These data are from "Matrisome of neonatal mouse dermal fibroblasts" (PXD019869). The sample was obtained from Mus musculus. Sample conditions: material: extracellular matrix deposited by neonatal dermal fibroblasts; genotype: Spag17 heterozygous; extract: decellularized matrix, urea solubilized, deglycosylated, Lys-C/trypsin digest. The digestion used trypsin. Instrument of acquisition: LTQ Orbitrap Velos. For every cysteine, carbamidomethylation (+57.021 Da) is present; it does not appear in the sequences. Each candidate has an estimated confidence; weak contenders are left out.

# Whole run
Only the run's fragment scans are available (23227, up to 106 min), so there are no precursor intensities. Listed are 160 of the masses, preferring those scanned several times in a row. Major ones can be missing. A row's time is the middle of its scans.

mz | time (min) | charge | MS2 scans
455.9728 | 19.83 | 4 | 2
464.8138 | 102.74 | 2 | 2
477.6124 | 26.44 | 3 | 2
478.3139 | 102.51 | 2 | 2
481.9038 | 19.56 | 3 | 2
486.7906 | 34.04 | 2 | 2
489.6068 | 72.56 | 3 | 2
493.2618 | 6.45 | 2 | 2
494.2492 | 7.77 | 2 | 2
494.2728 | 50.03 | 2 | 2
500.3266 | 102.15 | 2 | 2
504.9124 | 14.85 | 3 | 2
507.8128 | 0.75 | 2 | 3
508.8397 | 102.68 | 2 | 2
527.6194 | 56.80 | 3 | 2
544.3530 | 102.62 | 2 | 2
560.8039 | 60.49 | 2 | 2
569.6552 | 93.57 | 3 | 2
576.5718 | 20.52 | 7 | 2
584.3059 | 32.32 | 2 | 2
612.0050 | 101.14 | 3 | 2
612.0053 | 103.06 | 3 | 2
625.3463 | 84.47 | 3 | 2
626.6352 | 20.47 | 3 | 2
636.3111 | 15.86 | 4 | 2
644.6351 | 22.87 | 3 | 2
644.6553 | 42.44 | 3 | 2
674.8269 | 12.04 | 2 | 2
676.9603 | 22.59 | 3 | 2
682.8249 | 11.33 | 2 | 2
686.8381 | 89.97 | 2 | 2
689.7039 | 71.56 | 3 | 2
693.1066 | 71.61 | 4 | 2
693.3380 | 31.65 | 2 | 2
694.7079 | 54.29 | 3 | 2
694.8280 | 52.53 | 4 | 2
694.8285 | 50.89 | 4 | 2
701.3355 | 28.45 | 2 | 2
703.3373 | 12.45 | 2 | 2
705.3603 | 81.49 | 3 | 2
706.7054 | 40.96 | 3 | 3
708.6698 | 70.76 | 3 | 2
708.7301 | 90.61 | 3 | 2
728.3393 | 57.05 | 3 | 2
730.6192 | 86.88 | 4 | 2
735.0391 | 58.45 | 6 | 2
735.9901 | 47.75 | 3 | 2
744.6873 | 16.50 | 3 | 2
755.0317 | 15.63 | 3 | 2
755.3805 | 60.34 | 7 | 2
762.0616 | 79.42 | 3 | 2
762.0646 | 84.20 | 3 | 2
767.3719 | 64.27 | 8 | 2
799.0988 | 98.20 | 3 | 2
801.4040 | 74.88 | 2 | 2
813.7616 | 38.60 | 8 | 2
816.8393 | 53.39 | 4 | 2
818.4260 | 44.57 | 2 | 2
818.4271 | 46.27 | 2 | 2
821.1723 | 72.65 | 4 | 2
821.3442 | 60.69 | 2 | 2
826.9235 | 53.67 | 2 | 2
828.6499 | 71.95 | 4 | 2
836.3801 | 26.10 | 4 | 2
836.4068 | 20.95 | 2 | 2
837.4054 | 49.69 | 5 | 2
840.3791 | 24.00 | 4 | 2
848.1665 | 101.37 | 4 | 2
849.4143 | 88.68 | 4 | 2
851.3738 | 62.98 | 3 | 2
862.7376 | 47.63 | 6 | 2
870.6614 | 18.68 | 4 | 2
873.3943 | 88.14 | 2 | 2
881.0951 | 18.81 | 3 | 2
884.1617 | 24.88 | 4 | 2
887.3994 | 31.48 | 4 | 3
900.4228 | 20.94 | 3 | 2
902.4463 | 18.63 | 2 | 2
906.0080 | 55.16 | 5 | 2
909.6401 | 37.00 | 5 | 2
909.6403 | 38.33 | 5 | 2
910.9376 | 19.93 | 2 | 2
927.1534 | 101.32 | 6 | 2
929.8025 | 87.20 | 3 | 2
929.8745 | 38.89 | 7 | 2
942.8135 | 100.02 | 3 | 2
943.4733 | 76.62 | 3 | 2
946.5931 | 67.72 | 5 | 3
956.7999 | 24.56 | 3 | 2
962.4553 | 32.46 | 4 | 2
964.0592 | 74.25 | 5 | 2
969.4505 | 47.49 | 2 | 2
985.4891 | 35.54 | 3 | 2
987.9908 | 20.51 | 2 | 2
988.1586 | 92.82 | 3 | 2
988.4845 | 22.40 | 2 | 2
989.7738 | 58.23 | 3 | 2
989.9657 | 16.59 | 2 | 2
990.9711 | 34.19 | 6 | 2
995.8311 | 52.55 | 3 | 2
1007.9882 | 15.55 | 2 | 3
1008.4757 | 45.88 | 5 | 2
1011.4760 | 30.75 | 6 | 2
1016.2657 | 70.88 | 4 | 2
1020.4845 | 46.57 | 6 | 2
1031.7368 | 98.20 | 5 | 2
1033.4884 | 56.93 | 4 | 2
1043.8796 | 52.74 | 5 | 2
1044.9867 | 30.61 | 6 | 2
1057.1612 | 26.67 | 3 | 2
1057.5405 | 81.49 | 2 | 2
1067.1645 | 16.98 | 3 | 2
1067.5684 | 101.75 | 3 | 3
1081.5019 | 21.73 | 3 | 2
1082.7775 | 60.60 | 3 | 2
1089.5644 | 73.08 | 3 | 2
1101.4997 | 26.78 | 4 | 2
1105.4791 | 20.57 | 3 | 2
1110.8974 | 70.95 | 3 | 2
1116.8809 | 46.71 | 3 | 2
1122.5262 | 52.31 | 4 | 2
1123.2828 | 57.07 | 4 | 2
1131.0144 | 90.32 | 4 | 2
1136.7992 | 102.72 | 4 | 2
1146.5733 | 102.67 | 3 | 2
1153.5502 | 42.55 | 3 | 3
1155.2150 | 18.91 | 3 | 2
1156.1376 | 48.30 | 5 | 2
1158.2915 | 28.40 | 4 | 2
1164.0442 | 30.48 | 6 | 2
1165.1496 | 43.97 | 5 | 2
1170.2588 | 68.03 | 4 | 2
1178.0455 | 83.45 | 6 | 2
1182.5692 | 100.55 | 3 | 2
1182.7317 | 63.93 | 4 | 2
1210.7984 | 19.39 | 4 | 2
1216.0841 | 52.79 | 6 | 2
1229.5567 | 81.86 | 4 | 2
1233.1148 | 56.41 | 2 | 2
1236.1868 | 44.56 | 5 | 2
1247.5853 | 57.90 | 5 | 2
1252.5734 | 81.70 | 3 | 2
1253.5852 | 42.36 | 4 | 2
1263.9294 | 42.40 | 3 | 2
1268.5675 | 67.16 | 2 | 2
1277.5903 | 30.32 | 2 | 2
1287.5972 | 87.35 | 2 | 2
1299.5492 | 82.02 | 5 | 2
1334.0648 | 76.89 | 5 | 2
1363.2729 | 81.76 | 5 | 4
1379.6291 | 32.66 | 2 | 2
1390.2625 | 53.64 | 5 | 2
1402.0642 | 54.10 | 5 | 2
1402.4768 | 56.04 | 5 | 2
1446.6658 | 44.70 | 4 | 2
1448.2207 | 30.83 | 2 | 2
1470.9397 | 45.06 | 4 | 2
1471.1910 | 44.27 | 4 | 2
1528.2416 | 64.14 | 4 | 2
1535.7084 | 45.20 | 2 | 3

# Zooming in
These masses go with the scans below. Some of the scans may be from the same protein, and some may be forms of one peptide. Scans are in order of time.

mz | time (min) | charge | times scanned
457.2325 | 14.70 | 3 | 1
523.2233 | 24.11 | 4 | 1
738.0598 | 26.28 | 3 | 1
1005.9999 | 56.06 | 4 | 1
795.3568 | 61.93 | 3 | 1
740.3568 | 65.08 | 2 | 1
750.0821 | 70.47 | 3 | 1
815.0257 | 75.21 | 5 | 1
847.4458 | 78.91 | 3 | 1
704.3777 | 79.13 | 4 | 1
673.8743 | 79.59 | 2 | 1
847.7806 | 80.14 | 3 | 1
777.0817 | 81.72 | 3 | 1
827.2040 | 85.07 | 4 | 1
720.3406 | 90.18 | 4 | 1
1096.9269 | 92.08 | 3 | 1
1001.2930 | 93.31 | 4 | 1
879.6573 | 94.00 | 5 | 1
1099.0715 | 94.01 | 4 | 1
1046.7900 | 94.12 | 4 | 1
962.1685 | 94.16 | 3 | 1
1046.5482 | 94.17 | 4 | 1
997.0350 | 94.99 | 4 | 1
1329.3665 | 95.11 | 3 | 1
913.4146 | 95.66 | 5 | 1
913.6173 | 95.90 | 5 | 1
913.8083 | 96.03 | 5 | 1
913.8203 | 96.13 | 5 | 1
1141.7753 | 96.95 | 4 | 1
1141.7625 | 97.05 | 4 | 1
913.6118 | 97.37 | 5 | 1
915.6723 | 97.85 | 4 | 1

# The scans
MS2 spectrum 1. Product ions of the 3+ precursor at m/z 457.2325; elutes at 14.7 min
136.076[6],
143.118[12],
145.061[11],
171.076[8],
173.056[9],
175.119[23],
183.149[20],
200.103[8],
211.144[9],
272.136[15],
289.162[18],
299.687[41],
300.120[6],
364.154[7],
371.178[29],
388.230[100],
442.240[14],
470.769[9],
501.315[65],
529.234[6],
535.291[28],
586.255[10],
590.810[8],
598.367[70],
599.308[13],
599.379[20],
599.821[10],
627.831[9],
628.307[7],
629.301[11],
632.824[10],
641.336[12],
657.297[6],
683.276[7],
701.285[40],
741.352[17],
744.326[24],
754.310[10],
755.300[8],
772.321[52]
Fragment annotation: 175.119 [y1]; 289.162 [y2]; 388.230 [y3]; 501.315 [y4]; 598.367 [y5]; 299.687 [y5^2+]; 470.769 [y8^2+]; 535.291 [y9^2+]; 627.831 [y11^2+]; 173.056 [b2]; 586.255 [b5]; 701.285 [b6]; 772.321 [b7]; 272.136 [y2-NH3]; 590.810 [y10-NH3^2+]; 683.276 [b6-H2O]; 754.310 [b7-H2O]; 755.300 [b7-NH3]; 145.061 [a2]; 744.326 [a7]; 183.149 [int PI-CO]; 211.144 [int PI]; 529.234 [int QERD]
Possible peptides:
  DGQERDAPIVNR: 99%
Protein: Fibronectin (Fn1, P11276)

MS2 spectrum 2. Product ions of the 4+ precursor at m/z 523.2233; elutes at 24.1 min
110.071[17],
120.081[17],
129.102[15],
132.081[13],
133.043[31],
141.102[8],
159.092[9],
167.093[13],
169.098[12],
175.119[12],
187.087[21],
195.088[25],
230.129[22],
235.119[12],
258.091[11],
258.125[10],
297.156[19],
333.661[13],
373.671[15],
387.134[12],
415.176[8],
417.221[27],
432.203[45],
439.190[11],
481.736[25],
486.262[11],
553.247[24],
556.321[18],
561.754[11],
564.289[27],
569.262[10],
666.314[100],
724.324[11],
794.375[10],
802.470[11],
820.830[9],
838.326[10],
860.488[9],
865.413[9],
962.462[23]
Fragment annotation: 175.119 [y1]; 417.221 [y4]; 564.289 [y5]; 724.324 [y6]; 373.671 [b6^2+]; 439.190 [b7^2+]; 553.247 [b9^2+]; 110.071 [imm H]; 120.081 [imm F]; 133.043 [imm C(cam)]
Possible peptides:
  RHEEGHMLN(deam)CTCFGQGR: 40%
Protein: Fibronectin (Fn1, P11276), if the peptide is right

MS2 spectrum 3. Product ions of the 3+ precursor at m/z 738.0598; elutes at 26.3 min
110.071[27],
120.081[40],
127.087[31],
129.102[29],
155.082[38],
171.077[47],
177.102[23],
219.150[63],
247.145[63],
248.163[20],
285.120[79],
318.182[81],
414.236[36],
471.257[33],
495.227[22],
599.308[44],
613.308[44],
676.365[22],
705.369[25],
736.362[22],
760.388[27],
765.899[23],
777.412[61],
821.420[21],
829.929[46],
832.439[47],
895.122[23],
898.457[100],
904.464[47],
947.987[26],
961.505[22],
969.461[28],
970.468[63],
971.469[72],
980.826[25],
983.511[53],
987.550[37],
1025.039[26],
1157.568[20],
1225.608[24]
Fragment annotation: 248.163 [y2]; 676.365 [y6]; 777.412 [y7]; 987.550 [y9]; 765.899 [y14^2+]; 829.929 [y15^2+]; 898.457 [y16^2+]; 947.987 [y17^2+]; 983.511 [y18^2+]; 247.145 [b2]; 318.182 [b3]; 1225.608 [b11]; 613.308 [b11^2+]; 129.102 [y1-H2O]; 760.388 [y7-NH3]; 821.420 [y15-NH3^2+]; 219.150 [a2]; 414.236 [int LTAQ]; 110.071 [imm H]; 120.081 [imm F]
Possible peptides:
  VFAVHQGRESNPLTAQQTTK: 90%
Protein: Fibronectin (Fn1, P11276)

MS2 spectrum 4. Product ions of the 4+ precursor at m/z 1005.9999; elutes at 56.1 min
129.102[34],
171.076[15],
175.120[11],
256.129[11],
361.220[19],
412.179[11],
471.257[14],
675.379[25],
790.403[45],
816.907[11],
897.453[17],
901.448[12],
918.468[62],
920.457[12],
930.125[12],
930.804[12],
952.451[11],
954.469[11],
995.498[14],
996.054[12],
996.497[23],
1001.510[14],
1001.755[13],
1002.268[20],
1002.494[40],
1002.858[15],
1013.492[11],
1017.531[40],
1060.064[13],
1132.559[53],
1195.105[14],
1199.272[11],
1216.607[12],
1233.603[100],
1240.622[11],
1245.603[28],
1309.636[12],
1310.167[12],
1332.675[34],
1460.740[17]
Fragment annotation: 175.120 [y1]; 361.220 [y3]; 675.379 [y6]; 790.403 [y7]; 918.468 [y8]; 1017.531 [y9]; 1132.559 [y10]; 1233.603 [y11]; 1332.675 [y12]; 1460.740 [y13]; 952.451 [y17^2+]; 1195.105 [y21^2+]; 1245.603 [y22^2+]; 1309.636 [y23^2+]; 1013.492 [b11]; 1240.622 [b13]; 816.907 [b16^2+]; 995.498 [b19^2+]; 930.125 [b26^3+]; 901.448 [y8-NH3]; 1001.510 [precursor-H2O^4+]; 1001.755 [precursor-NH3^4+]; 256.129 [int SPA]; 471.257 [int PASSK]
Possible peptides:
  GDSPASSKPVSINYKTEIDKPSQMQVTDVQDNSISVR: 90%
Protein: Fibronectin (Fn1, P11276)

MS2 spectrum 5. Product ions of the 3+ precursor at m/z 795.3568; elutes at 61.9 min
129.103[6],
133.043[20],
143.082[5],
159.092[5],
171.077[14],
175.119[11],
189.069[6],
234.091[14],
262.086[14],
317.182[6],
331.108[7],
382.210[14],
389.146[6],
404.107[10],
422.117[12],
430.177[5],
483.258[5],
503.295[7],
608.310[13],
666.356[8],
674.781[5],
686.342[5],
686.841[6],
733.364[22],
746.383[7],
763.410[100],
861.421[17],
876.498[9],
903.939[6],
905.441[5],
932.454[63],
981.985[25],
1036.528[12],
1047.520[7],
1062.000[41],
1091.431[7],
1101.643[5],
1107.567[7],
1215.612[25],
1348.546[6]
Fragment annotation: 175.119 [y1]; 503.295 [y4]; 666.356 [y5]; 763.410 [y6]; 382.210 [y6^2+]; 876.498 [y7]; 1036.528 [y8]; 1107.567 [y9]; 903.939 [y15^2+]; 932.454 [y16^2+]; 981.985 [y17^2+]; 1062.000 [y18^2+]; 262.086 [b2]; 422.117 [b3]; 1091.431 [b10]; 1348.546 [b12]; 674.781 [b12^2+]; 746.383 [y6-NH3]; 404.107 [b3-H2O]; 133.043 [a1]; 234.091 [a2]; 159.092 [imm W]
Possible peptides:
  CTCVGNGRGEWACIPYSQLR: 99%
Protein: Fibronectin (Fn1, P11276)

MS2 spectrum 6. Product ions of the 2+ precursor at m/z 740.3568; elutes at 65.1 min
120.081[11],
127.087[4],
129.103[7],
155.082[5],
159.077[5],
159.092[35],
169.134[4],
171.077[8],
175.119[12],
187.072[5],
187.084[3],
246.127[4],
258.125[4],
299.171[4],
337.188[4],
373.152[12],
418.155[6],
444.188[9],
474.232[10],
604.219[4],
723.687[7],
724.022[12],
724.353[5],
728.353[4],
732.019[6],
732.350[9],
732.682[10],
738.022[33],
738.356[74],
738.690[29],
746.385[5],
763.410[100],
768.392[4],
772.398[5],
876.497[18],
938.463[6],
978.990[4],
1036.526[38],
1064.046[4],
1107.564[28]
Compared with scan 5, the neutral mass is about 904.35 Da lighter. Shared peaks include scan 5's y1, y6, y7, y8 and y9. Moved by the same mass: that scan's b12 to 444.188 (b4 here).
Fragment annotation: 175.119 [y1]; 763.410 [y6]; 876.497 [y7]; 1036.526 [y8]; 1107.564 [y9]; 187.072 [b2]; 373.152 [b3]; 444.188 [b4]; 604.219 [b5]; 746.385 [y6-NH3]; 159.077 [a2]; 258.125 [int WA]; 418.155 [int WAC]; 159.092 [imm W]
Possible peptides:
  GEWACIPYSQLR: 99%
Protein: Fibronectin (Fn1, P11276)

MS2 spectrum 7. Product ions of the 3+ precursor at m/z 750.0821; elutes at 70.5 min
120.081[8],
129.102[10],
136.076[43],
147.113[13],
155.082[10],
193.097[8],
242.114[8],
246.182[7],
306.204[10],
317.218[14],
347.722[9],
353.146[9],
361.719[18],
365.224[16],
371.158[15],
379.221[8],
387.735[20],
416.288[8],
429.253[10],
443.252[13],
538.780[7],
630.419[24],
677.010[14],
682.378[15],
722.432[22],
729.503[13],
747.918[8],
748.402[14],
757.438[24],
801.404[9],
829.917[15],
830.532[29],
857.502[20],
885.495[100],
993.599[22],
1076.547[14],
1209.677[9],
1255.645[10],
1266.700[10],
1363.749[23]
Fragment annotation: 147.113 [y1]; 246.182 [y2]; 317.218 [y3]; 416.288 [y4]; 630.419 [y6]; 830.532 [y8]; 993.599 [y9]; 1209.677 [y11]; 1266.700 [y12]; 1363.749 [y13]; 682.378 [y13^2+]; 757.438 [b6]; 379.221 [b6^2+]; 885.495 [b7]; 443.252 [b7^2+]; 1255.645 [b11]; 129.102 [y1-H2O]; 801.404 [b14-NH3^2+]; 857.502 [a7]; 155.082 [int PG]; 242.114 [int PGS]; 371.158 [int PGSE]; 722.432 [int PLRNLQ]; 136.076 [imm Y]
Possible peptides:
  YPLRNLQPGSEYTVTLVAVK: 99%
Protein: Fibronectin (Fn1, P11276)

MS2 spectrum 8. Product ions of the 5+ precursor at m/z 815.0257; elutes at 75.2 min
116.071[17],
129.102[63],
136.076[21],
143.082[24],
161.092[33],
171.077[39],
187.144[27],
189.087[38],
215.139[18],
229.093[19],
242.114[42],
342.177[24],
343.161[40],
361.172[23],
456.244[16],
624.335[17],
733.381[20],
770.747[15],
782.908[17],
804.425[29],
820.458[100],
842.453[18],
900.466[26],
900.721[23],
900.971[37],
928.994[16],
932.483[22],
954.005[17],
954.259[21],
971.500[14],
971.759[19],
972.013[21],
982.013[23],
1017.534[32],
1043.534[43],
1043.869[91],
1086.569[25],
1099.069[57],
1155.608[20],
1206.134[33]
Fragment annotation: 624.335 [y5]; 820.458 [y7]; 932.483 [y18^2+]; 982.013 [y19^2+]; 1017.534 [y20^2+]; 1099.069 [y21^2+]; 1155.608 [y22^2+]; 770.747 [y22^3+]; 1206.134 [y23^2+]; 804.425 [y23^3+]; 1043.534 [y30^3+]; 189.087 [b2]; 361.172 [b4]; 129.102 [y1-H2O]; 171.077 [b2-H2O]; 242.114 [b3-H2O]; 343.161 [b4-H2O]; 456.244 [b5-H2O]; 928.994 [b18-H2O^2+]; 161.092 [a2]; 187.144 [int TI-CO]; 215.139 [int TI]; 229.093 [int NN]; 342.177 [int INN]; 136.076 [imm Y]; 1043.869 [y30^3+ iso1]
Possible peptides:
  STATINNIKPGADYTITLYAVTGRGDSPASSKPVSINYK: 90%
Protein: Fibronectin (Fn1, P11276)

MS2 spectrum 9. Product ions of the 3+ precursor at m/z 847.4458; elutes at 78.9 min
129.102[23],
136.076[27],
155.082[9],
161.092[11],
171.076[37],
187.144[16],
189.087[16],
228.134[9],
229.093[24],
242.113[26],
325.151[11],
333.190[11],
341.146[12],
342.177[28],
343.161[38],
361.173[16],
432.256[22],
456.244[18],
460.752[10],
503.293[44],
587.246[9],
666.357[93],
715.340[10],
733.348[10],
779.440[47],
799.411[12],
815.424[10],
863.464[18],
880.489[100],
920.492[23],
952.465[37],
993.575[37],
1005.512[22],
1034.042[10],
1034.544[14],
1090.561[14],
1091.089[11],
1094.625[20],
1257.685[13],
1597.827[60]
Fragment annotation: 333.190 [y3]; 432.256 [y4]; 503.293 [y5]; 666.357 [y6]; 779.440 [y7]; 880.489 [y8]; 993.575 [y9]; 1094.625 [y10]; 1257.685 [y11]; 1597.827 [y15]; 799.411 [y15^2+]; 863.464 [y16^2+]; 1034.042 [y19^2+]; 189.087 [b2]; 361.173 [b4]; 815.424 [b8]; 171.076 [b2-H2O]; 242.113 [b3-H2O]; 343.161 [b4-H2O]; 456.244 [b5-H2O]; 161.092 [a2]; 155.082 [int PG]; 228.134 [int IN]; 229.093 [int NN]; 341.146 [int PGAD]; 342.177 [int INN]; 136.076 [imm Y]; 1034.544 [y19^2+ iso1]
Possible peptides:
  STATINNIKPGADYTITLYAVTGR: 99%
Protein: Fibronectin (Fn1, P11276)

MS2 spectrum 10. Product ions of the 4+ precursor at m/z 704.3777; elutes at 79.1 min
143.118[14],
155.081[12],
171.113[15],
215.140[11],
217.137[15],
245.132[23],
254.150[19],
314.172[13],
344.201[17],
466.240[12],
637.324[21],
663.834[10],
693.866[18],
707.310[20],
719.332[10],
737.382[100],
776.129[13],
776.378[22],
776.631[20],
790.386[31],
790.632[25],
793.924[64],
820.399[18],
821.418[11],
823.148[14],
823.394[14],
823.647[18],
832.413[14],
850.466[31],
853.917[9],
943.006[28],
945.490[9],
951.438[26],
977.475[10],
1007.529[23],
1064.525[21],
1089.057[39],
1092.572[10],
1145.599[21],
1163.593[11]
Fragment annotation: 637.324 [y10^2+]; 693.866 [y11^2+]; 737.382 [y12^2+]; 793.924 [y13^2+]; 850.466 [y14^2+]; 943.006 [y16^2+]; 1007.529 [y17^2+]; 1089.057 [y18^2+]; 171.113 [b2]; 254.150 [b3-H2O]; 143.118 [a2]; 155.081 [int PG]; 215.140 [int LT]
Possible peptides:
  GLTPGVIYEGQLISIQQYGHREVTR: 90%
Protein: Fibronectin (Fn1, P11276)

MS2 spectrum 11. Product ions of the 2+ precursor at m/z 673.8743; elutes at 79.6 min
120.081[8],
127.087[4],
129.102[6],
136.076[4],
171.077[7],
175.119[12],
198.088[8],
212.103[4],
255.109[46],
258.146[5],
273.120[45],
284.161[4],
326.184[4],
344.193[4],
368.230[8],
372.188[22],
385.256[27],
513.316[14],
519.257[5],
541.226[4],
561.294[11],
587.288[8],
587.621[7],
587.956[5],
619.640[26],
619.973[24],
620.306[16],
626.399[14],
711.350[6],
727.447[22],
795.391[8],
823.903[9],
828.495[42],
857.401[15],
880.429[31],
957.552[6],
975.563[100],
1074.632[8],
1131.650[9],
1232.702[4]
Fragment annotation: 175.119 [y1]; 385.256 [y3]; 513.316 [y4]; 626.399 [y5]; 727.447 [y6]; 828.495 [y7]; 975.563 [y8]; 1074.632 [y9]; 1131.650 [y10]; 1232.702 [y11]; 273.120 [b3]; 372.188 [b4]; 519.257 [b5]; 620.306 [b6]; 368.230 [y3-NH3]; 957.552 [y8-H2O]; 198.088 [b2-H2O]; 255.109 [b3-H2O]; 344.193 [a4]; 258.146 [int TGV]; 120.081 [imm F]
Possible peptides:
  (carb)-ATGVFTTLQPLR: 90%
Protein: Fibronectin (Fn1, P11276)

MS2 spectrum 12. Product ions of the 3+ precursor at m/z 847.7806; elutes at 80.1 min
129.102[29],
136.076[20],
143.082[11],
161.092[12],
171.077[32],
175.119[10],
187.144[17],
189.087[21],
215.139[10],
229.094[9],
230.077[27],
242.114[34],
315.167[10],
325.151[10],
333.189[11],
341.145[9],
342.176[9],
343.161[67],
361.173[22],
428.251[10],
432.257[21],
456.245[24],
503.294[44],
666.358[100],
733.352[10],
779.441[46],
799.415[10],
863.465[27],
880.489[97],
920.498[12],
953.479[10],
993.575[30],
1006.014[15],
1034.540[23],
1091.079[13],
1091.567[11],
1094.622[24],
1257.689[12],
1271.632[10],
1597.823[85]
Fragment annotation: 175.119 [y1]; 333.189 [y3]; 432.257 [y4]; 503.294 [y5]; 666.358 [y6]; 779.441 [y7]; 880.489 [y8]; 993.575 [y9]; 1094.622 [y10]; 1257.689 [y11]; 1597.823 [y15]; 799.415 [y15^2+]; 863.465 [y16^2+]; 1034.540 [y19^2+]; 1091.079 [y20^2+]; 189.087 [b2]; 361.173 [b4]; 171.077 [b2-H2O]; 242.114 [b3-H2O]; 343.161 [b4-H2O]; 456.245 [b5-H2O]; 161.092 [a2]; 187.144 [int TI-CO]; 215.139 [int TI]; 230.077 [int NN(deam)]; 341.145 [int PGAD]; 136.076 [imm Y]
Possible peptides:
  STATINN(deam)IKPGADYTITLYAVTGR: 50%
  STATIN(deam)NIKPGADYTITLYAVTGR: 40%
Protein: Fibronectin (Fn1, P11276)

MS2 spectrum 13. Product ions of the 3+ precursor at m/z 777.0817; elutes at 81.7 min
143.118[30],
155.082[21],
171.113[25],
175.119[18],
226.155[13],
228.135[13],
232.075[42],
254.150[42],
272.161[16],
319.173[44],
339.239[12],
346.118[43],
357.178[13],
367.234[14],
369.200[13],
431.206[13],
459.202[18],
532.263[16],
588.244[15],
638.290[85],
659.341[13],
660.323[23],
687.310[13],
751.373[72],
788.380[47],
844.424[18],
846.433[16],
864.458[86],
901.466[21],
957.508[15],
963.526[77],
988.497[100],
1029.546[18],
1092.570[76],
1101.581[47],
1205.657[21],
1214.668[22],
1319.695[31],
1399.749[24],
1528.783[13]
Fragment annotation: 175.119 [y1]; 369.200 [y3]; 532.263 [y4]; 660.323 [y5]; 788.380 [y6]; 901.466 [y7]; 988.497 [y8]; 1101.581 [y9]; 1214.668 [y10]; 1399.749 [y12]; 1528.783 [y13]; 846.433 [y14^2+]; 1029.546 [y18^2+]; 171.113 [b2]; 272.161 [b3]; 254.150 [b3-H2O]; 143.118 [a2]; 367.234 [int PGVI]; 659.341 [int PGVIYE]
Possible peptides:
  GLTPGVIYEGQLISIQQYGHR: 99%
Protein: Fibronectin (Fn1, P11276)

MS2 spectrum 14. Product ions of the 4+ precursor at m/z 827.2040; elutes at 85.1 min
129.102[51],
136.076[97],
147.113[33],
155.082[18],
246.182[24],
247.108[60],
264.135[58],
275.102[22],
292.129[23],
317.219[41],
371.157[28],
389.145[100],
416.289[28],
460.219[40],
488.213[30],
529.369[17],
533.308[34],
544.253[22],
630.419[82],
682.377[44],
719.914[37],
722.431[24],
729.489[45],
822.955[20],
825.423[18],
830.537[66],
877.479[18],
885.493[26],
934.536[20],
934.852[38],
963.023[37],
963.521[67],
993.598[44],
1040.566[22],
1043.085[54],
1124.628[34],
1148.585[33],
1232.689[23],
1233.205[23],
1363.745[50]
Relative to scan 7, the neutral mass is about 1057.56 Da heavier. The peaks in common include that scan's y2, y3, y4, y6, y8, y9, y13 and y13^2+.
Fragment annotation: 147.113 [y1]; 246.182 [y2]; 317.219 [y3]; 416.289 [y4]; 529.369 [y5]; 630.419 [y6]; 729.489 [y7]; 830.537 [y8]; 993.598 [y9]; 1363.745 [y13]; 682.377 [y13^2+]; 1043.085 [y19^2+]; 1124.628 [y20^2+]; 934.536 [y26^3+]; 292.129 [b2]; 129.102 [y1-H2O]; 275.102 [b2-NH3]; 389.145 [b3-NH3]; 488.213 [b4-NH3]; 544.253 [b5-H2O]; 825.423 [b8-H2O]; 1040.566 [b10-H2O]; 963.023 [b17-H2O^2+]; 963.521 [b17-NH3^2+]; 1148.585 [b21-NH3^2+]; 264.135 [a2]; 822.955 [precursor-NH3^4+]; 155.082 [int GP]; 371.157 [int PGSE]; 722.431 [int PLRNLQ]; 136.076 [imm Y]
Possible peptides:
  QYNVGPLASKYPLRNLQPGSEYTVTLVAVK: 90%
Protein: Fibronectin (Fn1, P11276)

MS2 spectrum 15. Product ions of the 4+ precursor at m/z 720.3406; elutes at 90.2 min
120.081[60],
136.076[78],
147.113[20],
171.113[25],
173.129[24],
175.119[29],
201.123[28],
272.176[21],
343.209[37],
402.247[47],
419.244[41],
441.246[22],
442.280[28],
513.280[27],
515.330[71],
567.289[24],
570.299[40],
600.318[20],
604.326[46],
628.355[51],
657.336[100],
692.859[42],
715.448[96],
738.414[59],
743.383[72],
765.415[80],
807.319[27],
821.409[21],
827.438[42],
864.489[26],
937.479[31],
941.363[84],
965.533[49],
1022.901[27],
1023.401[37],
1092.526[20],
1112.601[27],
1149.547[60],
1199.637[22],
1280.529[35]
Fragment annotation: 175.119 [y1]; 272.176 [y2]; 343.209 [y3]; 442.280 [y4]; 628.355 [y5]; 765.415 [y6]; 864.489 [y7]; 965.533 [y8]; 1112.601 [y9]; 1199.637 [y10]; 600.318 [y10^2+]; 657.336 [y11^2+]; 692.859 [y12^2+]; 743.383 [y13^2+]; 1280.529 [b13]; 171.113 [int GL]; 173.129 [int TV-CO]; 201.123 [int TV]; 120.081 [imm F]
Possible peptides:
  TGLDSPTGFDSSDITANSFTVHWVAPR: 90%
Protein: Fibronectin (Fn1, P11276)

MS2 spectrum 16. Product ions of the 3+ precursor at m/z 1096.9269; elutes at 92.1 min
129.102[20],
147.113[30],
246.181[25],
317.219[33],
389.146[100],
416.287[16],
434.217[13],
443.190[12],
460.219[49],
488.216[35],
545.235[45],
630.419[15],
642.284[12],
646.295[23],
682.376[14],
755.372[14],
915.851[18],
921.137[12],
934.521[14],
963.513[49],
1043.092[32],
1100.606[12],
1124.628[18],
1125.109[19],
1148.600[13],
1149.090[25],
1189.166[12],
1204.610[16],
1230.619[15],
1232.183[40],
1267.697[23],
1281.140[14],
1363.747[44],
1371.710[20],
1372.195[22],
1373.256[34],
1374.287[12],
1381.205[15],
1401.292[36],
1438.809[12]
Relative to scan 14, this peptide measures about 17.03 Da lighter. The peaks in common include scan 14's y2, y3, y4, y6, y13, y13^2+, y19^2+ and y20^2+.
Fragment annotation: 147.113 [y1]; 246.181 [y2]; 317.219 [y3]; 416.287 [y4]; 630.419 [y6]; 1363.747 [y13]; 682.376 [y13^2+]; 1043.092 [y19^2+]; 1124.628 [y20^2+]; 1232.183 [y22^2+]; 1267.697 [y23^2+]; 1401.292 [y26^2+]; 389.146 [b3]; 488.216 [b4]; 545.235 [b5]; 642.284 [b6]; 755.372 [b7]; 1204.610 [b11]; 963.513 [b17^2+]; 1148.600 [b21^2+]; 129.102 [y1-H2O]; 1371.710 [b25-H2O^2+]; 1372.195 [b25-NH3^2+]; 460.219 [a4]
Possible peptides:
  (pyro)-QYNVGPLASKYPLRNLQPGSEYTVTLVAVK: 99%
Protein: Fibronectin (Fn1, P11276)

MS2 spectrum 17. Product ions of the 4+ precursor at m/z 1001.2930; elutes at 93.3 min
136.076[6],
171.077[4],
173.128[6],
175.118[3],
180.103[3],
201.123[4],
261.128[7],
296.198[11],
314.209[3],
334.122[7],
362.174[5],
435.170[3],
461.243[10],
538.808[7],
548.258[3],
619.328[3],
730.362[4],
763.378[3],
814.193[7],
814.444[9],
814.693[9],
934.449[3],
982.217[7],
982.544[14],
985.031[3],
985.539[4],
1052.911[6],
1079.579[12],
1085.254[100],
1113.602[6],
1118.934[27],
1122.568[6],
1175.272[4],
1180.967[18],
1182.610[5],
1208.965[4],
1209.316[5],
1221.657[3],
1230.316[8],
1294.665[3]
Fragment annotation: 175.118 [y1]; 538.808 [y9^2+]; 982.217 [y27^3+]; 1052.911 [y29^3+]; 1085.254 [y30^3+]; 1118.934 [y31^3+]; 1180.967 [y32^3+]; 201.123 [b2]; 314.209 [b3]; 461.243 [b4]; 1221.657 [b22^2+]; 296.198 [b3-H2O]; 730.362 [b6-H2O]; 173.128 [a2]; 985.031 [precursor-CH4SO^4+]; 261.128 [int IM(ox)]; 334.122 [int M(ox)W]; 362.174 [int TIM(ox)]; 435.170 [int M(ox)WT]; 548.258 [int TIM(ox)W]; 136.076 [imm Y]; 982.544 [y27^3+ iso1]
Possible peptides:
  VTIM(ox)WTPPDSVVSGYRVEVLPVSLPGEHGQRLPVNR via the M+1 peak: 75%
  VTIMWTPPDSVVSGYRVEVLPVSLP(ox)GEHGQRLPVNR via the M+1 peak: 10%
Protein: Fibronectin (Fn1, P11276)

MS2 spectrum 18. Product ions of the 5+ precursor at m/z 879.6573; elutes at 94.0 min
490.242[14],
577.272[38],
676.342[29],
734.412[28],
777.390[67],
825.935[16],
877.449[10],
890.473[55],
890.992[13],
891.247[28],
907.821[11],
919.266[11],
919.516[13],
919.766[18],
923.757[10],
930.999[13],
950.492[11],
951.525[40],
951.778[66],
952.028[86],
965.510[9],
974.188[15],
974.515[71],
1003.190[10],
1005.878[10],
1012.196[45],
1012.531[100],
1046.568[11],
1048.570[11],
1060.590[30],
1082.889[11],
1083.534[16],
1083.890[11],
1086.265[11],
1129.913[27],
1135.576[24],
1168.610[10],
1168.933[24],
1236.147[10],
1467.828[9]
Fragment annotation: 490.242 [y3]; 577.272 [y4]; 676.342 [y5]; 777.390 [y6]; 890.473 [y7]; 1046.568 [y9]; 825.935 [b15^2+]; 930.999 [b17^2+]; 974.515 [b18^2+]; 950.492 [b26^3+]; 974.188 [b27^3+]; 1012.196 [b28^3+]; 1082.889 [b30^3+]; 1135.576 [b32^3+]; 1168.610 [b33^3+]; 965.510 [b18-H2O^2+]; 1012.531 [b28^3+ iso1]
Possible peptides:
  DGQERDAPIVNRVVTPLSPPTNLHLEANPDTGVLTVSWER via the M+1 peak: 55%
  DGQERDAPIVNRVVTPLSPPTN(deam)LHLEANPDTGVLTVSWER: 20%
  DGQERDAPIVNRVVTPLSPPTNLHLEAN(deam)PDTGVLTVSWER: 10%
Protein: Fibronectin (Fn1, P11276)

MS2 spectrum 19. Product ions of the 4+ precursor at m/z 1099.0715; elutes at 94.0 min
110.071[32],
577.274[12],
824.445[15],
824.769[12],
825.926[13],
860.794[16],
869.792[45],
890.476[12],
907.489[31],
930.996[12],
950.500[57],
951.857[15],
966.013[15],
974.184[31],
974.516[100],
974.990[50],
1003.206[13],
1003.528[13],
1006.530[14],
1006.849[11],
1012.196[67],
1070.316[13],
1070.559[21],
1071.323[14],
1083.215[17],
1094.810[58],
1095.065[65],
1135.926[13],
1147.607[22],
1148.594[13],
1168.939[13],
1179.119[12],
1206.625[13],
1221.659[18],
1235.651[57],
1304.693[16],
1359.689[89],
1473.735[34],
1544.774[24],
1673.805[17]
Fragment annotation: 577.274 [y4]; 890.476 [y7]; 1147.607 [y10]; 1359.689 [y12]; 1473.735 [y13]; 1544.774 [y14]; 1673.805 [y15]; 1070.316 [y39^4+]; 825.926 [b15^2+]; 930.996 [b17^2+]; 974.516 [b18^2+]; 1179.119 [b22^2+]; 1235.651 [b23^2+]; 869.792 [b24^3+]; 907.489 [b25^3+]; 950.500 [b26^3+]; 974.184 [b27^3+]; 1012.196 [b28^3+]; 966.013 [b18-NH3^2+]; 1094.810 [precursor-NH3^4+]; 110.071 [imm H]; 1070.559 [y39^4+ iso1]; 1095.065 [precursor-NH3^4+ iso1]
Possible peptides:
  DGQERDAPIVNRVVTPLSPPTNLHLEANPDTGVLTVSWER: 90%
Protein: Fibronectin (Fn1, P11276)

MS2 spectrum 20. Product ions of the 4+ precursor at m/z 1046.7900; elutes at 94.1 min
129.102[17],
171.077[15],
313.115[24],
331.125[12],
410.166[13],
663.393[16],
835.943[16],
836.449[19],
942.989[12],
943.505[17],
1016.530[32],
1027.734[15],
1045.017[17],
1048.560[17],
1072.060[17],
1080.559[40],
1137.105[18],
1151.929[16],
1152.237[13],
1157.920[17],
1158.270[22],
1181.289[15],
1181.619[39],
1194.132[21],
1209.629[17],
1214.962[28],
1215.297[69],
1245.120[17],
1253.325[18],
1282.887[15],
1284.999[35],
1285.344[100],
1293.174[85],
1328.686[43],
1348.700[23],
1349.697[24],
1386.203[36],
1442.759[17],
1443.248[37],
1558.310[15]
Fragment annotation: 663.393 [y11^2+]; 835.943 [y14^2+]; 942.989 [y16^2+]; 1016.530 [y17^2+]; 1080.559 [y18^2+]; 1137.105 [y19^2+]; 1194.132 [y20^2+]; 1293.174 [y22^2+]; 1328.686 [y23^2+]; 1386.203 [y24^2+]; 1442.759 [y25^2+]; 1181.289 [y31^3+]; 1214.962 [y32^3+]; 1284.999 [y34^3+]; 331.125 [b3]; 1072.060 [y18-NH3^2+]; 313.115 [b3-H2O]; 410.166 [b4-H2O]; 836.449 [y14^2+ iso1]; 1181.619 [y31^3+ iso1]; 1215.297 [y32^3+ iso1]; 1443.248 [y25^2+ iso1]
Possible peptides:
  ESNPLTAQQTTKLDAPTNLQFVN(deam)ETDRTVLVTWTPPR via the M+1 peak: 85%
Protein: Fibronectin (Fn1, P11276)

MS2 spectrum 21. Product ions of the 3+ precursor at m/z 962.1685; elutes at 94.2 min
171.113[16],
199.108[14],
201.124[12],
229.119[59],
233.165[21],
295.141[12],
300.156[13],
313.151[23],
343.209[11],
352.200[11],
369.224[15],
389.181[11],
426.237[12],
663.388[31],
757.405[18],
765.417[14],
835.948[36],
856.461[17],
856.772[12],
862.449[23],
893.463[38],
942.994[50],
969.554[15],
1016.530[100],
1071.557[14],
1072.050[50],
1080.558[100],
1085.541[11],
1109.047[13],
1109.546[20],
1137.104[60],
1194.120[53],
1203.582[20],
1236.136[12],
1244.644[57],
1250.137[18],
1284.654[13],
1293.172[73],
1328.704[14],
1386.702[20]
Fragment annotation: 369.224 [y3]; 757.405 [y6]; 856.461 [y7]; 969.554 [y8]; 663.388 [y11^2+]; 835.948 [y14^2+]; 893.463 [y15^2+]; 942.994 [y16^2+]; 1016.530 [y17^2+]; 1080.558 [y18^2+]; 1137.104 [y19^2+]; 1194.120 [y20^2+]; 1244.644 [y21^2+]; 1293.172 [y22^2+]; 862.449 [y22^3+]; 1328.704 [y23^2+]; 229.119 [b2]; 300.156 [b3]; 352.200 [y3-NH3]; 1071.557 [y18-H2O^2+]; 1072.050 [y18-NH3^2+]; 1236.136 [y21-NH3^2+]; 1284.654 [y22-NH3^2+]; 1250.137 [b22-NH3^2+]; 201.124 [a2]; 171.113 [int PT-CO]; 199.108 [int PT]; 295.141 [int PTN-H2O]; 313.151 [int PTN]; 389.181 [int TWT]; 426.237 [int PTNL]
Possible peptides:
  LDAPTNLQFVN(deam)ETDRTVLVTWTPPR: 98%
Protein: Fibronectin (Fn1, P11276)

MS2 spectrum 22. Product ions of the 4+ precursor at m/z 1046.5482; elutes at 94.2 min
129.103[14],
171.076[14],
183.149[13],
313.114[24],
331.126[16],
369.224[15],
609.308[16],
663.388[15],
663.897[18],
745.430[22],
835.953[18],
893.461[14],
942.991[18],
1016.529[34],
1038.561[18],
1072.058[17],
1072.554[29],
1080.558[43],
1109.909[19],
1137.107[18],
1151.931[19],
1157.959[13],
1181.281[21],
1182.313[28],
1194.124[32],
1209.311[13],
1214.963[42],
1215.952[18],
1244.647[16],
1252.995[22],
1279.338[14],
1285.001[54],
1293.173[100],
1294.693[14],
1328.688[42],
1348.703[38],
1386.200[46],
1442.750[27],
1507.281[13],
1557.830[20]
Compared with scan 21, this peptide measures about 1298.68 Da heavier. The peaks in common include scan 21's y16^2+, y17^2+, y18^2+, y19^2+, y20^2+, y21^2+, y22^2+ and y23^2+.
Fragment annotation: 369.224 [y3]; 663.388 [y11^2+]; 835.953 [y14^2+]; 893.461 [y15^2+]; 942.991 [y16^2+]; 1016.529 [y17^2+]; 1080.558 [y18^2+]; 1137.107 [y19^2+]; 1194.124 [y20^2+]; 1244.647 [y21^2+]; 1293.173 [y22^2+]; 1328.688 [y23^2+]; 1386.200 [y24^2+]; 1442.750 [y25^2+]; 1038.561 [y27^3+]; 1181.281 [y31^3+]; 1214.963 [y32^3+]; 1285.001 [y34^3+]; 331.126 [b3]; 1109.909 [b30^3+]; 1072.058 [y18-NH3^2+]; 313.114 [b3-H2O]; 1072.554 [y18-NH3^2+ iso1]
Possible peptides:
  ESNPLTAQQTTKLDAPTNLQFVN(deam)ETDRTVLVTWTPPR: 90%
Protein: Fibronectin (Fn1, P11276)

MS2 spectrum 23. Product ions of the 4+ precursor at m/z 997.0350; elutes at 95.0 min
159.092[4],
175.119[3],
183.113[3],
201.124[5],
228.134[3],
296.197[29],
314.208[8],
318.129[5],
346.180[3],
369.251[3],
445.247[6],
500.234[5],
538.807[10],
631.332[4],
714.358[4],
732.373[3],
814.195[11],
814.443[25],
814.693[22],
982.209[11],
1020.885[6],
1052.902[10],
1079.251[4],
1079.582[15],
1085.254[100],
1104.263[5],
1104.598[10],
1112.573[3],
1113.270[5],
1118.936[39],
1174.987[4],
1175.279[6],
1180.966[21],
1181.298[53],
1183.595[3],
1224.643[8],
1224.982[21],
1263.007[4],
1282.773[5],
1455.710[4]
Fragment annotation: 175.119 [y1]; 538.807 [y9^2+]; 982.209 [y27^3+]; 1052.902 [y29^3+]; 1085.254 [y30^3+]; 1118.936 [y31^3+]; 1180.966 [y32^3+]; 1224.643 [y33^3+]; 201.124 [b2]; 314.208 [b3]; 445.247 [b4]; 631.332 [b5]; 732.373 [b6]; 183.113 [b2-H2O]; 296.197 [b3-H2O]; 714.358 [b6-H2O]; 318.129 [int MW]; 346.180 [int TIM]; 159.092 [imm W]; 1181.298 [y32^3+ iso1]; 1224.982 [y33^3+ iso1]
Possible peptides:
  VTIMWTPPDSVVSGYRVEVLPVSLPGEHGQRLPVNR: 90%
Protein: Fibronectin (Fn1, P11276)

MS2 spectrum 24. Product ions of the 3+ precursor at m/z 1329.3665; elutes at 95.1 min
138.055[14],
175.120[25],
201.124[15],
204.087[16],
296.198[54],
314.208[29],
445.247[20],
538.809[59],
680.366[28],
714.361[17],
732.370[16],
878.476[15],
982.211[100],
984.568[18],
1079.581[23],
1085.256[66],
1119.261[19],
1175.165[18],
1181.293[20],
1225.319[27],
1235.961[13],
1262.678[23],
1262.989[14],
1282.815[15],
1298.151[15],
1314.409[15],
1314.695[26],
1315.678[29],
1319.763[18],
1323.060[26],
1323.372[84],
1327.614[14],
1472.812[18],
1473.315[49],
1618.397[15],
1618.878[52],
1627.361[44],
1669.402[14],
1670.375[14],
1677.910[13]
Fragment annotation: 175.120 [y1]; 538.809 [y9^2+]; 1262.678 [y11]; 680.366 [y12^2+]; 1472.812 [y13]; 878.476 [y16^2+]; 984.568 [y18^2+]; 1627.361 [y30^2+]; 1677.910 [y31^2+]; 201.124 [b2]; 314.208 [b3]; 445.247 [b4]; 732.370 [b6]; 1618.397 [y30-H2O^2+]; 1618.878 [y30-NH3^2+]; 1669.402 [y31-NH3^2+]; 296.198 [b3-H2O]; 714.361 [b6-H2O]; 1323.060 [precursor-H2O^3+]; 1323.372 [precursor-NH3^3+]
Possible peptides:
  VTIMWTPPDSVVSGYRVEVLPVSLPGEHGQRLPVNR via the M+1 peak: 90%
Protein: Fibronectin (Fn1, P11276)

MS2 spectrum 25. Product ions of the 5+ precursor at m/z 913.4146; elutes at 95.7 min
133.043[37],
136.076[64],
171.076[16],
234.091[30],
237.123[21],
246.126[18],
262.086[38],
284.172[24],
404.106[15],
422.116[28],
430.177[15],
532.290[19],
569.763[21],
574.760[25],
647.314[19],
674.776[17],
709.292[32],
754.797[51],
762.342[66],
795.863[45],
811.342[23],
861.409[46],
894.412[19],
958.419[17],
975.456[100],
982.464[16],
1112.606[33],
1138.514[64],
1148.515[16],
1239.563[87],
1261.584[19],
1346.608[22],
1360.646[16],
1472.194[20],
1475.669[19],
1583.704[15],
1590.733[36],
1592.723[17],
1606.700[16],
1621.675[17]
Compared with scan 5, this peptide measures about 2178.99 Da heavier. Recurring here: that scan's b2, b3 and b12^2+.
Fragment annotation: 284.172 [y2]; 532.290 [y4]; 647.314 [y5]; 762.342 [y6]; 861.409 [y7]; 975.456 [y8]; 1138.514 [y9]; 569.763 [y9^2+]; 1239.563 [y10]; 262.086 [b2]; 422.116 [b3]; 674.776 [b12^2+]; 754.797 [b13^2+]; 1621.675 [b14]; 811.342 [b14^2+]; 958.419 [y8-NH3]; 404.106 [b3-H2O]; 133.043 [a1]; 234.091 [a2]; 136.076 [imm Y]
Possible peptides:
  CTCVGNGRGEWACIPYSQLRDQCIVDDITYNVN(deam)DTFHK: 90%
Protein: Fibronectin (Fn1, P11276)

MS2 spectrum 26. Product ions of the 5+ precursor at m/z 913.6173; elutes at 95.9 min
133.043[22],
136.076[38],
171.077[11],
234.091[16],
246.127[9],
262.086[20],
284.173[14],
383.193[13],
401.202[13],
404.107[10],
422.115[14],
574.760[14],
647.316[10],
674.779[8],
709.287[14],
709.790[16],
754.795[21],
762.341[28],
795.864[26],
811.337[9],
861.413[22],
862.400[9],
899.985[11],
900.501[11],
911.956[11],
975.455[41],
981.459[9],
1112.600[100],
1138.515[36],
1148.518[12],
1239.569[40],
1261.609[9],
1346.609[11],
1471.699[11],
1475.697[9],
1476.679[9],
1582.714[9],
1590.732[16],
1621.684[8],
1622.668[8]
Fragment annotation: 284.173 [y2]; 647.316 [y5]; 762.341 [y6]; 861.413 [y7]; 975.455 [y8]; 1138.515 [y9]; 1239.569 [y10]; 1582.714 [y13]; 1471.699 [y24^2+]; 981.459 [y24^3+]; 262.086 [b2]; 422.115 [b3]; 674.779 [b12^2+]; 754.795 [b13^2+]; 1621.684 [b14]; 811.337 [b14^2+]; 404.107 [b3-H2O]; 133.043 [a1]; 234.091 [a2]; 136.076 [imm Y]
Possible peptides:
  CTCVGNGRGEWACIPYSQLRDQCIVDDITYNVN(deam)DTFHK via the M+1 peak: 85%
Protein: Fibronectin (Fn1, P11276)

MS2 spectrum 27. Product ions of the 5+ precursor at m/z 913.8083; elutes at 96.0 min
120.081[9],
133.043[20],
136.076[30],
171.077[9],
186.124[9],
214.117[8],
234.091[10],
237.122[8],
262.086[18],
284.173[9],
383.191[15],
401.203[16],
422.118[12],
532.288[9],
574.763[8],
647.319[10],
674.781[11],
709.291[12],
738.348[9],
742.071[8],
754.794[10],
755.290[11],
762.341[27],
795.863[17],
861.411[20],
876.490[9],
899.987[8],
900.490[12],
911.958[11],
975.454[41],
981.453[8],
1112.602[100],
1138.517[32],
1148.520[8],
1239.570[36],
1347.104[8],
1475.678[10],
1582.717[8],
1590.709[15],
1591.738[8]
Fragment annotation: 284.173 [y2]; 532.288 [y4]; 647.319 [y5]; 762.341 [y6]; 861.411 [y7]; 975.454 [y8]; 1138.517 [y9]; 1239.570 [y10]; 1582.717 [y13]; 981.453 [y24^3+]; 262.086 [b2]; 422.118 [b3]; 674.781 [b12^2+]; 754.794 [b13^2+]; 133.043 [a1]; 234.091 [a2]; 186.124 [int NV-CO]; 214.117 [int NV]; 120.081 [imm F]; 136.076 [imm Y]; 755.290 [b13^2+ iso1]
Possible peptides:
  CTCVGNGRGEWACIPYSQLRDQCIVDDITYNVN(deam)DTFHK via the M+2 peak: 90%
Protein: Fibronectin (Fn1, P11276)

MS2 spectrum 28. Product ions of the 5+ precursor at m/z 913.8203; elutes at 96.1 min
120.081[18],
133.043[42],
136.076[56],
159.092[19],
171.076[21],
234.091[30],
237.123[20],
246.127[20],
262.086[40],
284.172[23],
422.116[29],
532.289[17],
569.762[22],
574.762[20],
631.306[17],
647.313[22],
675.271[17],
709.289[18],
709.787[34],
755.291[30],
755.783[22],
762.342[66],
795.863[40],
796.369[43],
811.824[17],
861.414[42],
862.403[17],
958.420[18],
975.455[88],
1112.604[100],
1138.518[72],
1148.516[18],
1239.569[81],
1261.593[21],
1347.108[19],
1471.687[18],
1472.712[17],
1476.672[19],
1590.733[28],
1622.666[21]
Fragment annotation: 284.172 [y2]; 532.289 [y4]; 647.313 [y5]; 762.342 [y6]; 861.414 [y7]; 975.455 [y8]; 1138.518 [y9]; 569.762 [y9^2+]; 1239.569 [y10]; 1471.687 [y24^2+]; 262.086 [b2]; 422.116 [b3]; 958.420 [y8-NH3]; 133.043 [a1]; 234.091 [a2]; 120.081 [imm F]; 136.076 [imm Y]; 159.092 [imm W]
Possible peptides:
  CTCVGNGRGEWACIPYSQLRDQCIVDDITYNVN(deam)DTFHK via the M+2 peak: 90%
Protein: Fibronectin (Fn1, P11276)

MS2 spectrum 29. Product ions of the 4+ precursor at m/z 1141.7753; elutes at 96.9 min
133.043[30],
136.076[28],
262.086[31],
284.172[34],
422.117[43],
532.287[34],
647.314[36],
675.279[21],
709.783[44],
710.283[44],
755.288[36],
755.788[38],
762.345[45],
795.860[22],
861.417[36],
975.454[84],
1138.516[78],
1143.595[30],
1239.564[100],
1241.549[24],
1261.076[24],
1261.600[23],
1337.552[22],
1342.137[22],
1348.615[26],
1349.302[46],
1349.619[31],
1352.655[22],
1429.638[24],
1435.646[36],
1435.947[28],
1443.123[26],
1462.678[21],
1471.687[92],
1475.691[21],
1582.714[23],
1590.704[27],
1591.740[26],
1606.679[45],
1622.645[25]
Fragment annotation: 284.172 [y2]; 532.287 [y4]; 647.314 [y5]; 762.345 [y6]; 861.417 [y7]; 975.454 [y8]; 1138.516 [y9]; 1239.564 [y10]; 1352.655 [y11]; 1582.714 [y13]; 1471.687 [y24^2+]; 262.086 [b2]; 422.117 [b3]; 1462.678 [y24-H2O^2+]; 133.043 [a1]; 136.076 [imm Y]
Possible peptides:
  CTCVGNGRGEWACIPYSQLRDQCIVDDITYNVN(deam)DTFHK via the M+1 peak: 90%
Protein: Fibronectin (Fn1, P11276)

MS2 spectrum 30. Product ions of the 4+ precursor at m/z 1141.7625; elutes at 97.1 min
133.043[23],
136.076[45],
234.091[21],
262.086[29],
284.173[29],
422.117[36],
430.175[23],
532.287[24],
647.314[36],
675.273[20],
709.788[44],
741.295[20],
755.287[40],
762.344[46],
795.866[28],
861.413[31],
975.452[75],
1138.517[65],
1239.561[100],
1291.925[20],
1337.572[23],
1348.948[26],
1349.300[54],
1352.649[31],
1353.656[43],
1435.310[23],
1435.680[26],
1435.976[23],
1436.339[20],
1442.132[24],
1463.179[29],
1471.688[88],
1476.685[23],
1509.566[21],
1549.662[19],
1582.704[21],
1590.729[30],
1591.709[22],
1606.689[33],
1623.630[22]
Against scan 25, this peptide measures about 0.98 Da heavier. The peaks in common include that scan's y2, y4, y5, y6, y7, y8, y9 and y10. Shifted by that mass, divided by the ion's charge: that scan's b12^2+ to 675.273, b13^2+ to 755.287.
Fragment annotation: 284.173 [y2]; 532.287 [y4]; 647.314 [y5]; 762.344 [y6]; 861.413 [y7]; 975.452 [y8]; 1138.517 [y9]; 1239.561 [y10]; 1352.649 [y11]; 1582.704 [y13]; 1471.688 [y24^2+]; 262.086 [b2]; 422.117 [b3]; 675.273 [b12^2+]; 1509.566 [b13]; 755.287 [b13^2+]; 1442.132 [b24^2+]; 1606.689 [b27^2+]; 1463.179 [y24-NH3^2+]; 133.043 [a1]; 234.091 [a2]; 136.076 [imm Y]; 1353.656 [y11 iso1]
Possible peptides:
  CTCVGN(deam)GRGEWACIPYSQLRDQCIVDDITYNVN(deam)DTFHK: 75%
Protein: Fibronectin (Fn1, P11276), if the peptide is right

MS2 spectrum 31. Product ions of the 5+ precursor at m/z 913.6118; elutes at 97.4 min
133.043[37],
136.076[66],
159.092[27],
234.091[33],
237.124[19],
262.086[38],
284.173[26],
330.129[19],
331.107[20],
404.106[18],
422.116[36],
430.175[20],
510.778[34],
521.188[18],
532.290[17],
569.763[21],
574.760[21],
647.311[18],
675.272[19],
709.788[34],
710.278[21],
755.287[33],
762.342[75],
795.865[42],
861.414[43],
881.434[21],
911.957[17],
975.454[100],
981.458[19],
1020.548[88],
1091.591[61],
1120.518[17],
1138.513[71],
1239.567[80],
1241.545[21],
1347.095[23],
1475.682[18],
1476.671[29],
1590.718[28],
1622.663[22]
Compared with scan 25, this peptide measures about 0.99 Da heavier. The peaks in common include scan 25's y4, y5, y6, y7, y8, y9, y9^2+ and y10. Shifted by that mass, divided by the ion's charge: scan 25's b12^2+ to 675.272, b13^2+ to 755.287, b14 to 1622.663.
Fragment annotation: 284.173 [y2]; 532.290 [y4]; 647.311 [y5]; 762.342 [y6]; 861.414 [y7]; 975.454 [y8]; 1138.513 [y9]; 569.763 [y9^2+]; 1239.567 [y10]; 981.458 [y24^3+]; 262.086 [b2]; 422.116 [b3]; 521.188 [b4]; 675.272 [b12^2+]; 755.287 [b13^2+]; 1622.663 [b14]; 1241.545 [b21^2+]; 1120.518 [y9-H2O]; 404.106 [b3-H2O]; 133.043 [a1]; 234.091 [a2]; 330.129 [int VDD]; 136.076 [imm Y]; 159.092 [imm W]
Possible peptides:
  CTCVGN(deam)GRGEWACIPYSQLRDQCIVDDITYNVN(deam)DTFHK: 75%
Protein: Fibronectin (Fn1, P11276), if the peptide is right

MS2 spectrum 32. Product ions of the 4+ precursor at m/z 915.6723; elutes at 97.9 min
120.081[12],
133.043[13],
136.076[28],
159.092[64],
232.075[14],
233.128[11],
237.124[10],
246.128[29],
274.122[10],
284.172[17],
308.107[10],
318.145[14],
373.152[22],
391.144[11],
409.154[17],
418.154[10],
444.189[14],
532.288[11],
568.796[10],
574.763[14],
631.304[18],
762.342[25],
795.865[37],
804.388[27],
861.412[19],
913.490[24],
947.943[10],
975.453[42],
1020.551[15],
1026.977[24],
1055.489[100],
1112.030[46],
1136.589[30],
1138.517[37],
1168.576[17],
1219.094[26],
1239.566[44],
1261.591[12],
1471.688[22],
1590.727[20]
Fragment annotation: 284.172 [y2]; 532.288 [y4]; 762.342 [y6]; 861.412 [y7]; 975.453 [y8]; 1138.517 [y9]; 1239.566 [y10]; 1471.688 [y24^2+]; 373.152 [b3]; 444.189 [b4]; 418.154 [int WAC]; 120.081 [imm F]; 133.043 [imm C(cam)]; 136.076 [imm Y]; 159.092 [imm W]
Possible peptides:
  GEWACIPYSQLRDQCIVDDITYNVN(deam)DTFHK via the M+1 peak: 90%
Protein: Fibronectin (Fn1, P11276)

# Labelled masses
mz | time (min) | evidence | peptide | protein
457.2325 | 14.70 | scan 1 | DGQERDAPIVNR | Fn1
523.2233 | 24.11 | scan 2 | RHEEGHMLN(deam)CTCFGQGR (only a guess) | Fn1, if the peptide is right
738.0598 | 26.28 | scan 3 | VFAVHQGRESNPLTAQQTTK | Fn1
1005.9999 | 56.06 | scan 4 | GDSPASSKPVSINYKTEIDKPSQMQVTDVQDNSISVR | Fn1
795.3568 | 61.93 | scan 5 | CTCVGNGRGEWACIPYSQLR | Fn1
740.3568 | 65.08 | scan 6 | GEWACIPYSQLR | Fn1
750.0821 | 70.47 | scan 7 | YPLRNLQPGSEYTVTLVAVK | Fn1
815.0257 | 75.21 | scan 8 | STATINNIKPGADYTITLYAVTGRGDSPASSKPVSINYK | Fn1
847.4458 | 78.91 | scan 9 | STATINNIKPGADYTITLYAVTGR | Fn1
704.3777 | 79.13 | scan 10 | GLTPGVIYEGQLISIQQYGHREVTR | Fn1
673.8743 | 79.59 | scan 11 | (carb)-ATGVFTTLQPLR | Fn1
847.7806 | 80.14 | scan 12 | STATINN(deam)IKPGADYTITLYAVTGR (site uncertain) | Fn1
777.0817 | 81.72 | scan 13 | GLTPGVIYEGQLISIQQYGHR | Fn1
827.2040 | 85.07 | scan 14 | QYNVGPLASKYPLRNLQPGSEYTVTLVAVK | Fn1
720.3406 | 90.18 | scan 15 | TGLDSPTGFDSSDITANSFTVHWVAPR | Fn1
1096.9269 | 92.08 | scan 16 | (pyro)-QYNVGPLASKYPLRNLQPGSEYTVTLVAVK | Fn1
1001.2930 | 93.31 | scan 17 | VTIM(ox)WTPPDSVVSGYRVEVLPVSLPGEHGQRLPVNR via the M+1 peak (site uncertain) | Fn1
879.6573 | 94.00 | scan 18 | DGQERDAPIVNRVVTPLSPPTNLHLEANPDTGVLTVSWER via the M+1 peak (modification uncertain) | Fn1
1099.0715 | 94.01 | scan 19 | DGQERDAPIVNRVVTPLSPPTNLHLEANPDTGVLTVSWER | Fn1
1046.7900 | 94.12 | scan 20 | ESNPLTAQQTTKLDAPTNLQFVN(deam)ETDRTVLVTWTPPR via the M+1 peak | Fn1
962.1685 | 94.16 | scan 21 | LDAPTNLQFVN(deam)ETDRTVLVTWTPPR | Fn1
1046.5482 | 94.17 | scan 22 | ESNPLTAQQTTKLDAPTNLQFVN(deam)ETDRTVLVTWTPPR | Fn1
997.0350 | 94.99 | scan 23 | VTIMWTPPDSVVSGYRVEVLPVSLPGEHGQRLPVNR | Fn1
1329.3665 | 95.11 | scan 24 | VTIMWTPPDSVVSGYRVEVLPVSLPGEHGQRLPVNR via the M+1 peak | Fn1
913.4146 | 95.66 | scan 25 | CTCVGNGRGEWACIPYSQLRDQCIVDDITYNVN(deam)DTFHK | Fn1
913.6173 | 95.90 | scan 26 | CTCVGNGRGEWACIPYSQLRDQCIVDDITYNVN(deam)DTFHK via the M+1 peak | Fn1
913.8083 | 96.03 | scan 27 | CTCVGNGRGEWACIPYSQLRDQCIVDDITYNVN(deam)DTFHK via the M+2 peak | Fn1
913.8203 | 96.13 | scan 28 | CTCVGNGRGEWACIPYSQLRDQCIVDDITYNVN(deam)DTFHK via the M+2 peak | Fn1
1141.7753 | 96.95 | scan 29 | CTCVGNGRGEWACIPYSQLRDQCIVDDITYNVN(deam)DTFHK via the M+1 peak | Fn1
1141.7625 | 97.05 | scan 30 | CTCVGN(deam)GRGEWACIPYSQLRDQCIVDDITYNVN(deam)DTFHK (uncertain) | Fn1, if the peptide is right
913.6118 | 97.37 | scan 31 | CTCVGN(deam)GRGEWACIPYSQLRDQCIVDDITYNVN(deam)DTFHK (uncertain) | Fn1, if the peptide is right
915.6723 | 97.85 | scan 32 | GEWACIPYSQLRDQCIVDDITYNVN(deam)DTFHK via the M+1 peak | Fn1

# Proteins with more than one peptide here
- Scans 1, 3, 4, 5, 6, 7, 8, 9, 10, 11, 12, 13, 14, 15, 16, 17, 18, 19, 20, 21, 22, 23, 24, 25, 26, 27, 28, 29 and 32: 19 peptides of Fibronectin (Fn1, P11276). These scans cover residues 496-533, 670-694, 922-957, 976-1020, 1040-1069, 1077-1088, 1157-1196, 1446-1472 and 1591-1651 of its 2477 residues. Scans 2, 30 and 31 may belong here too.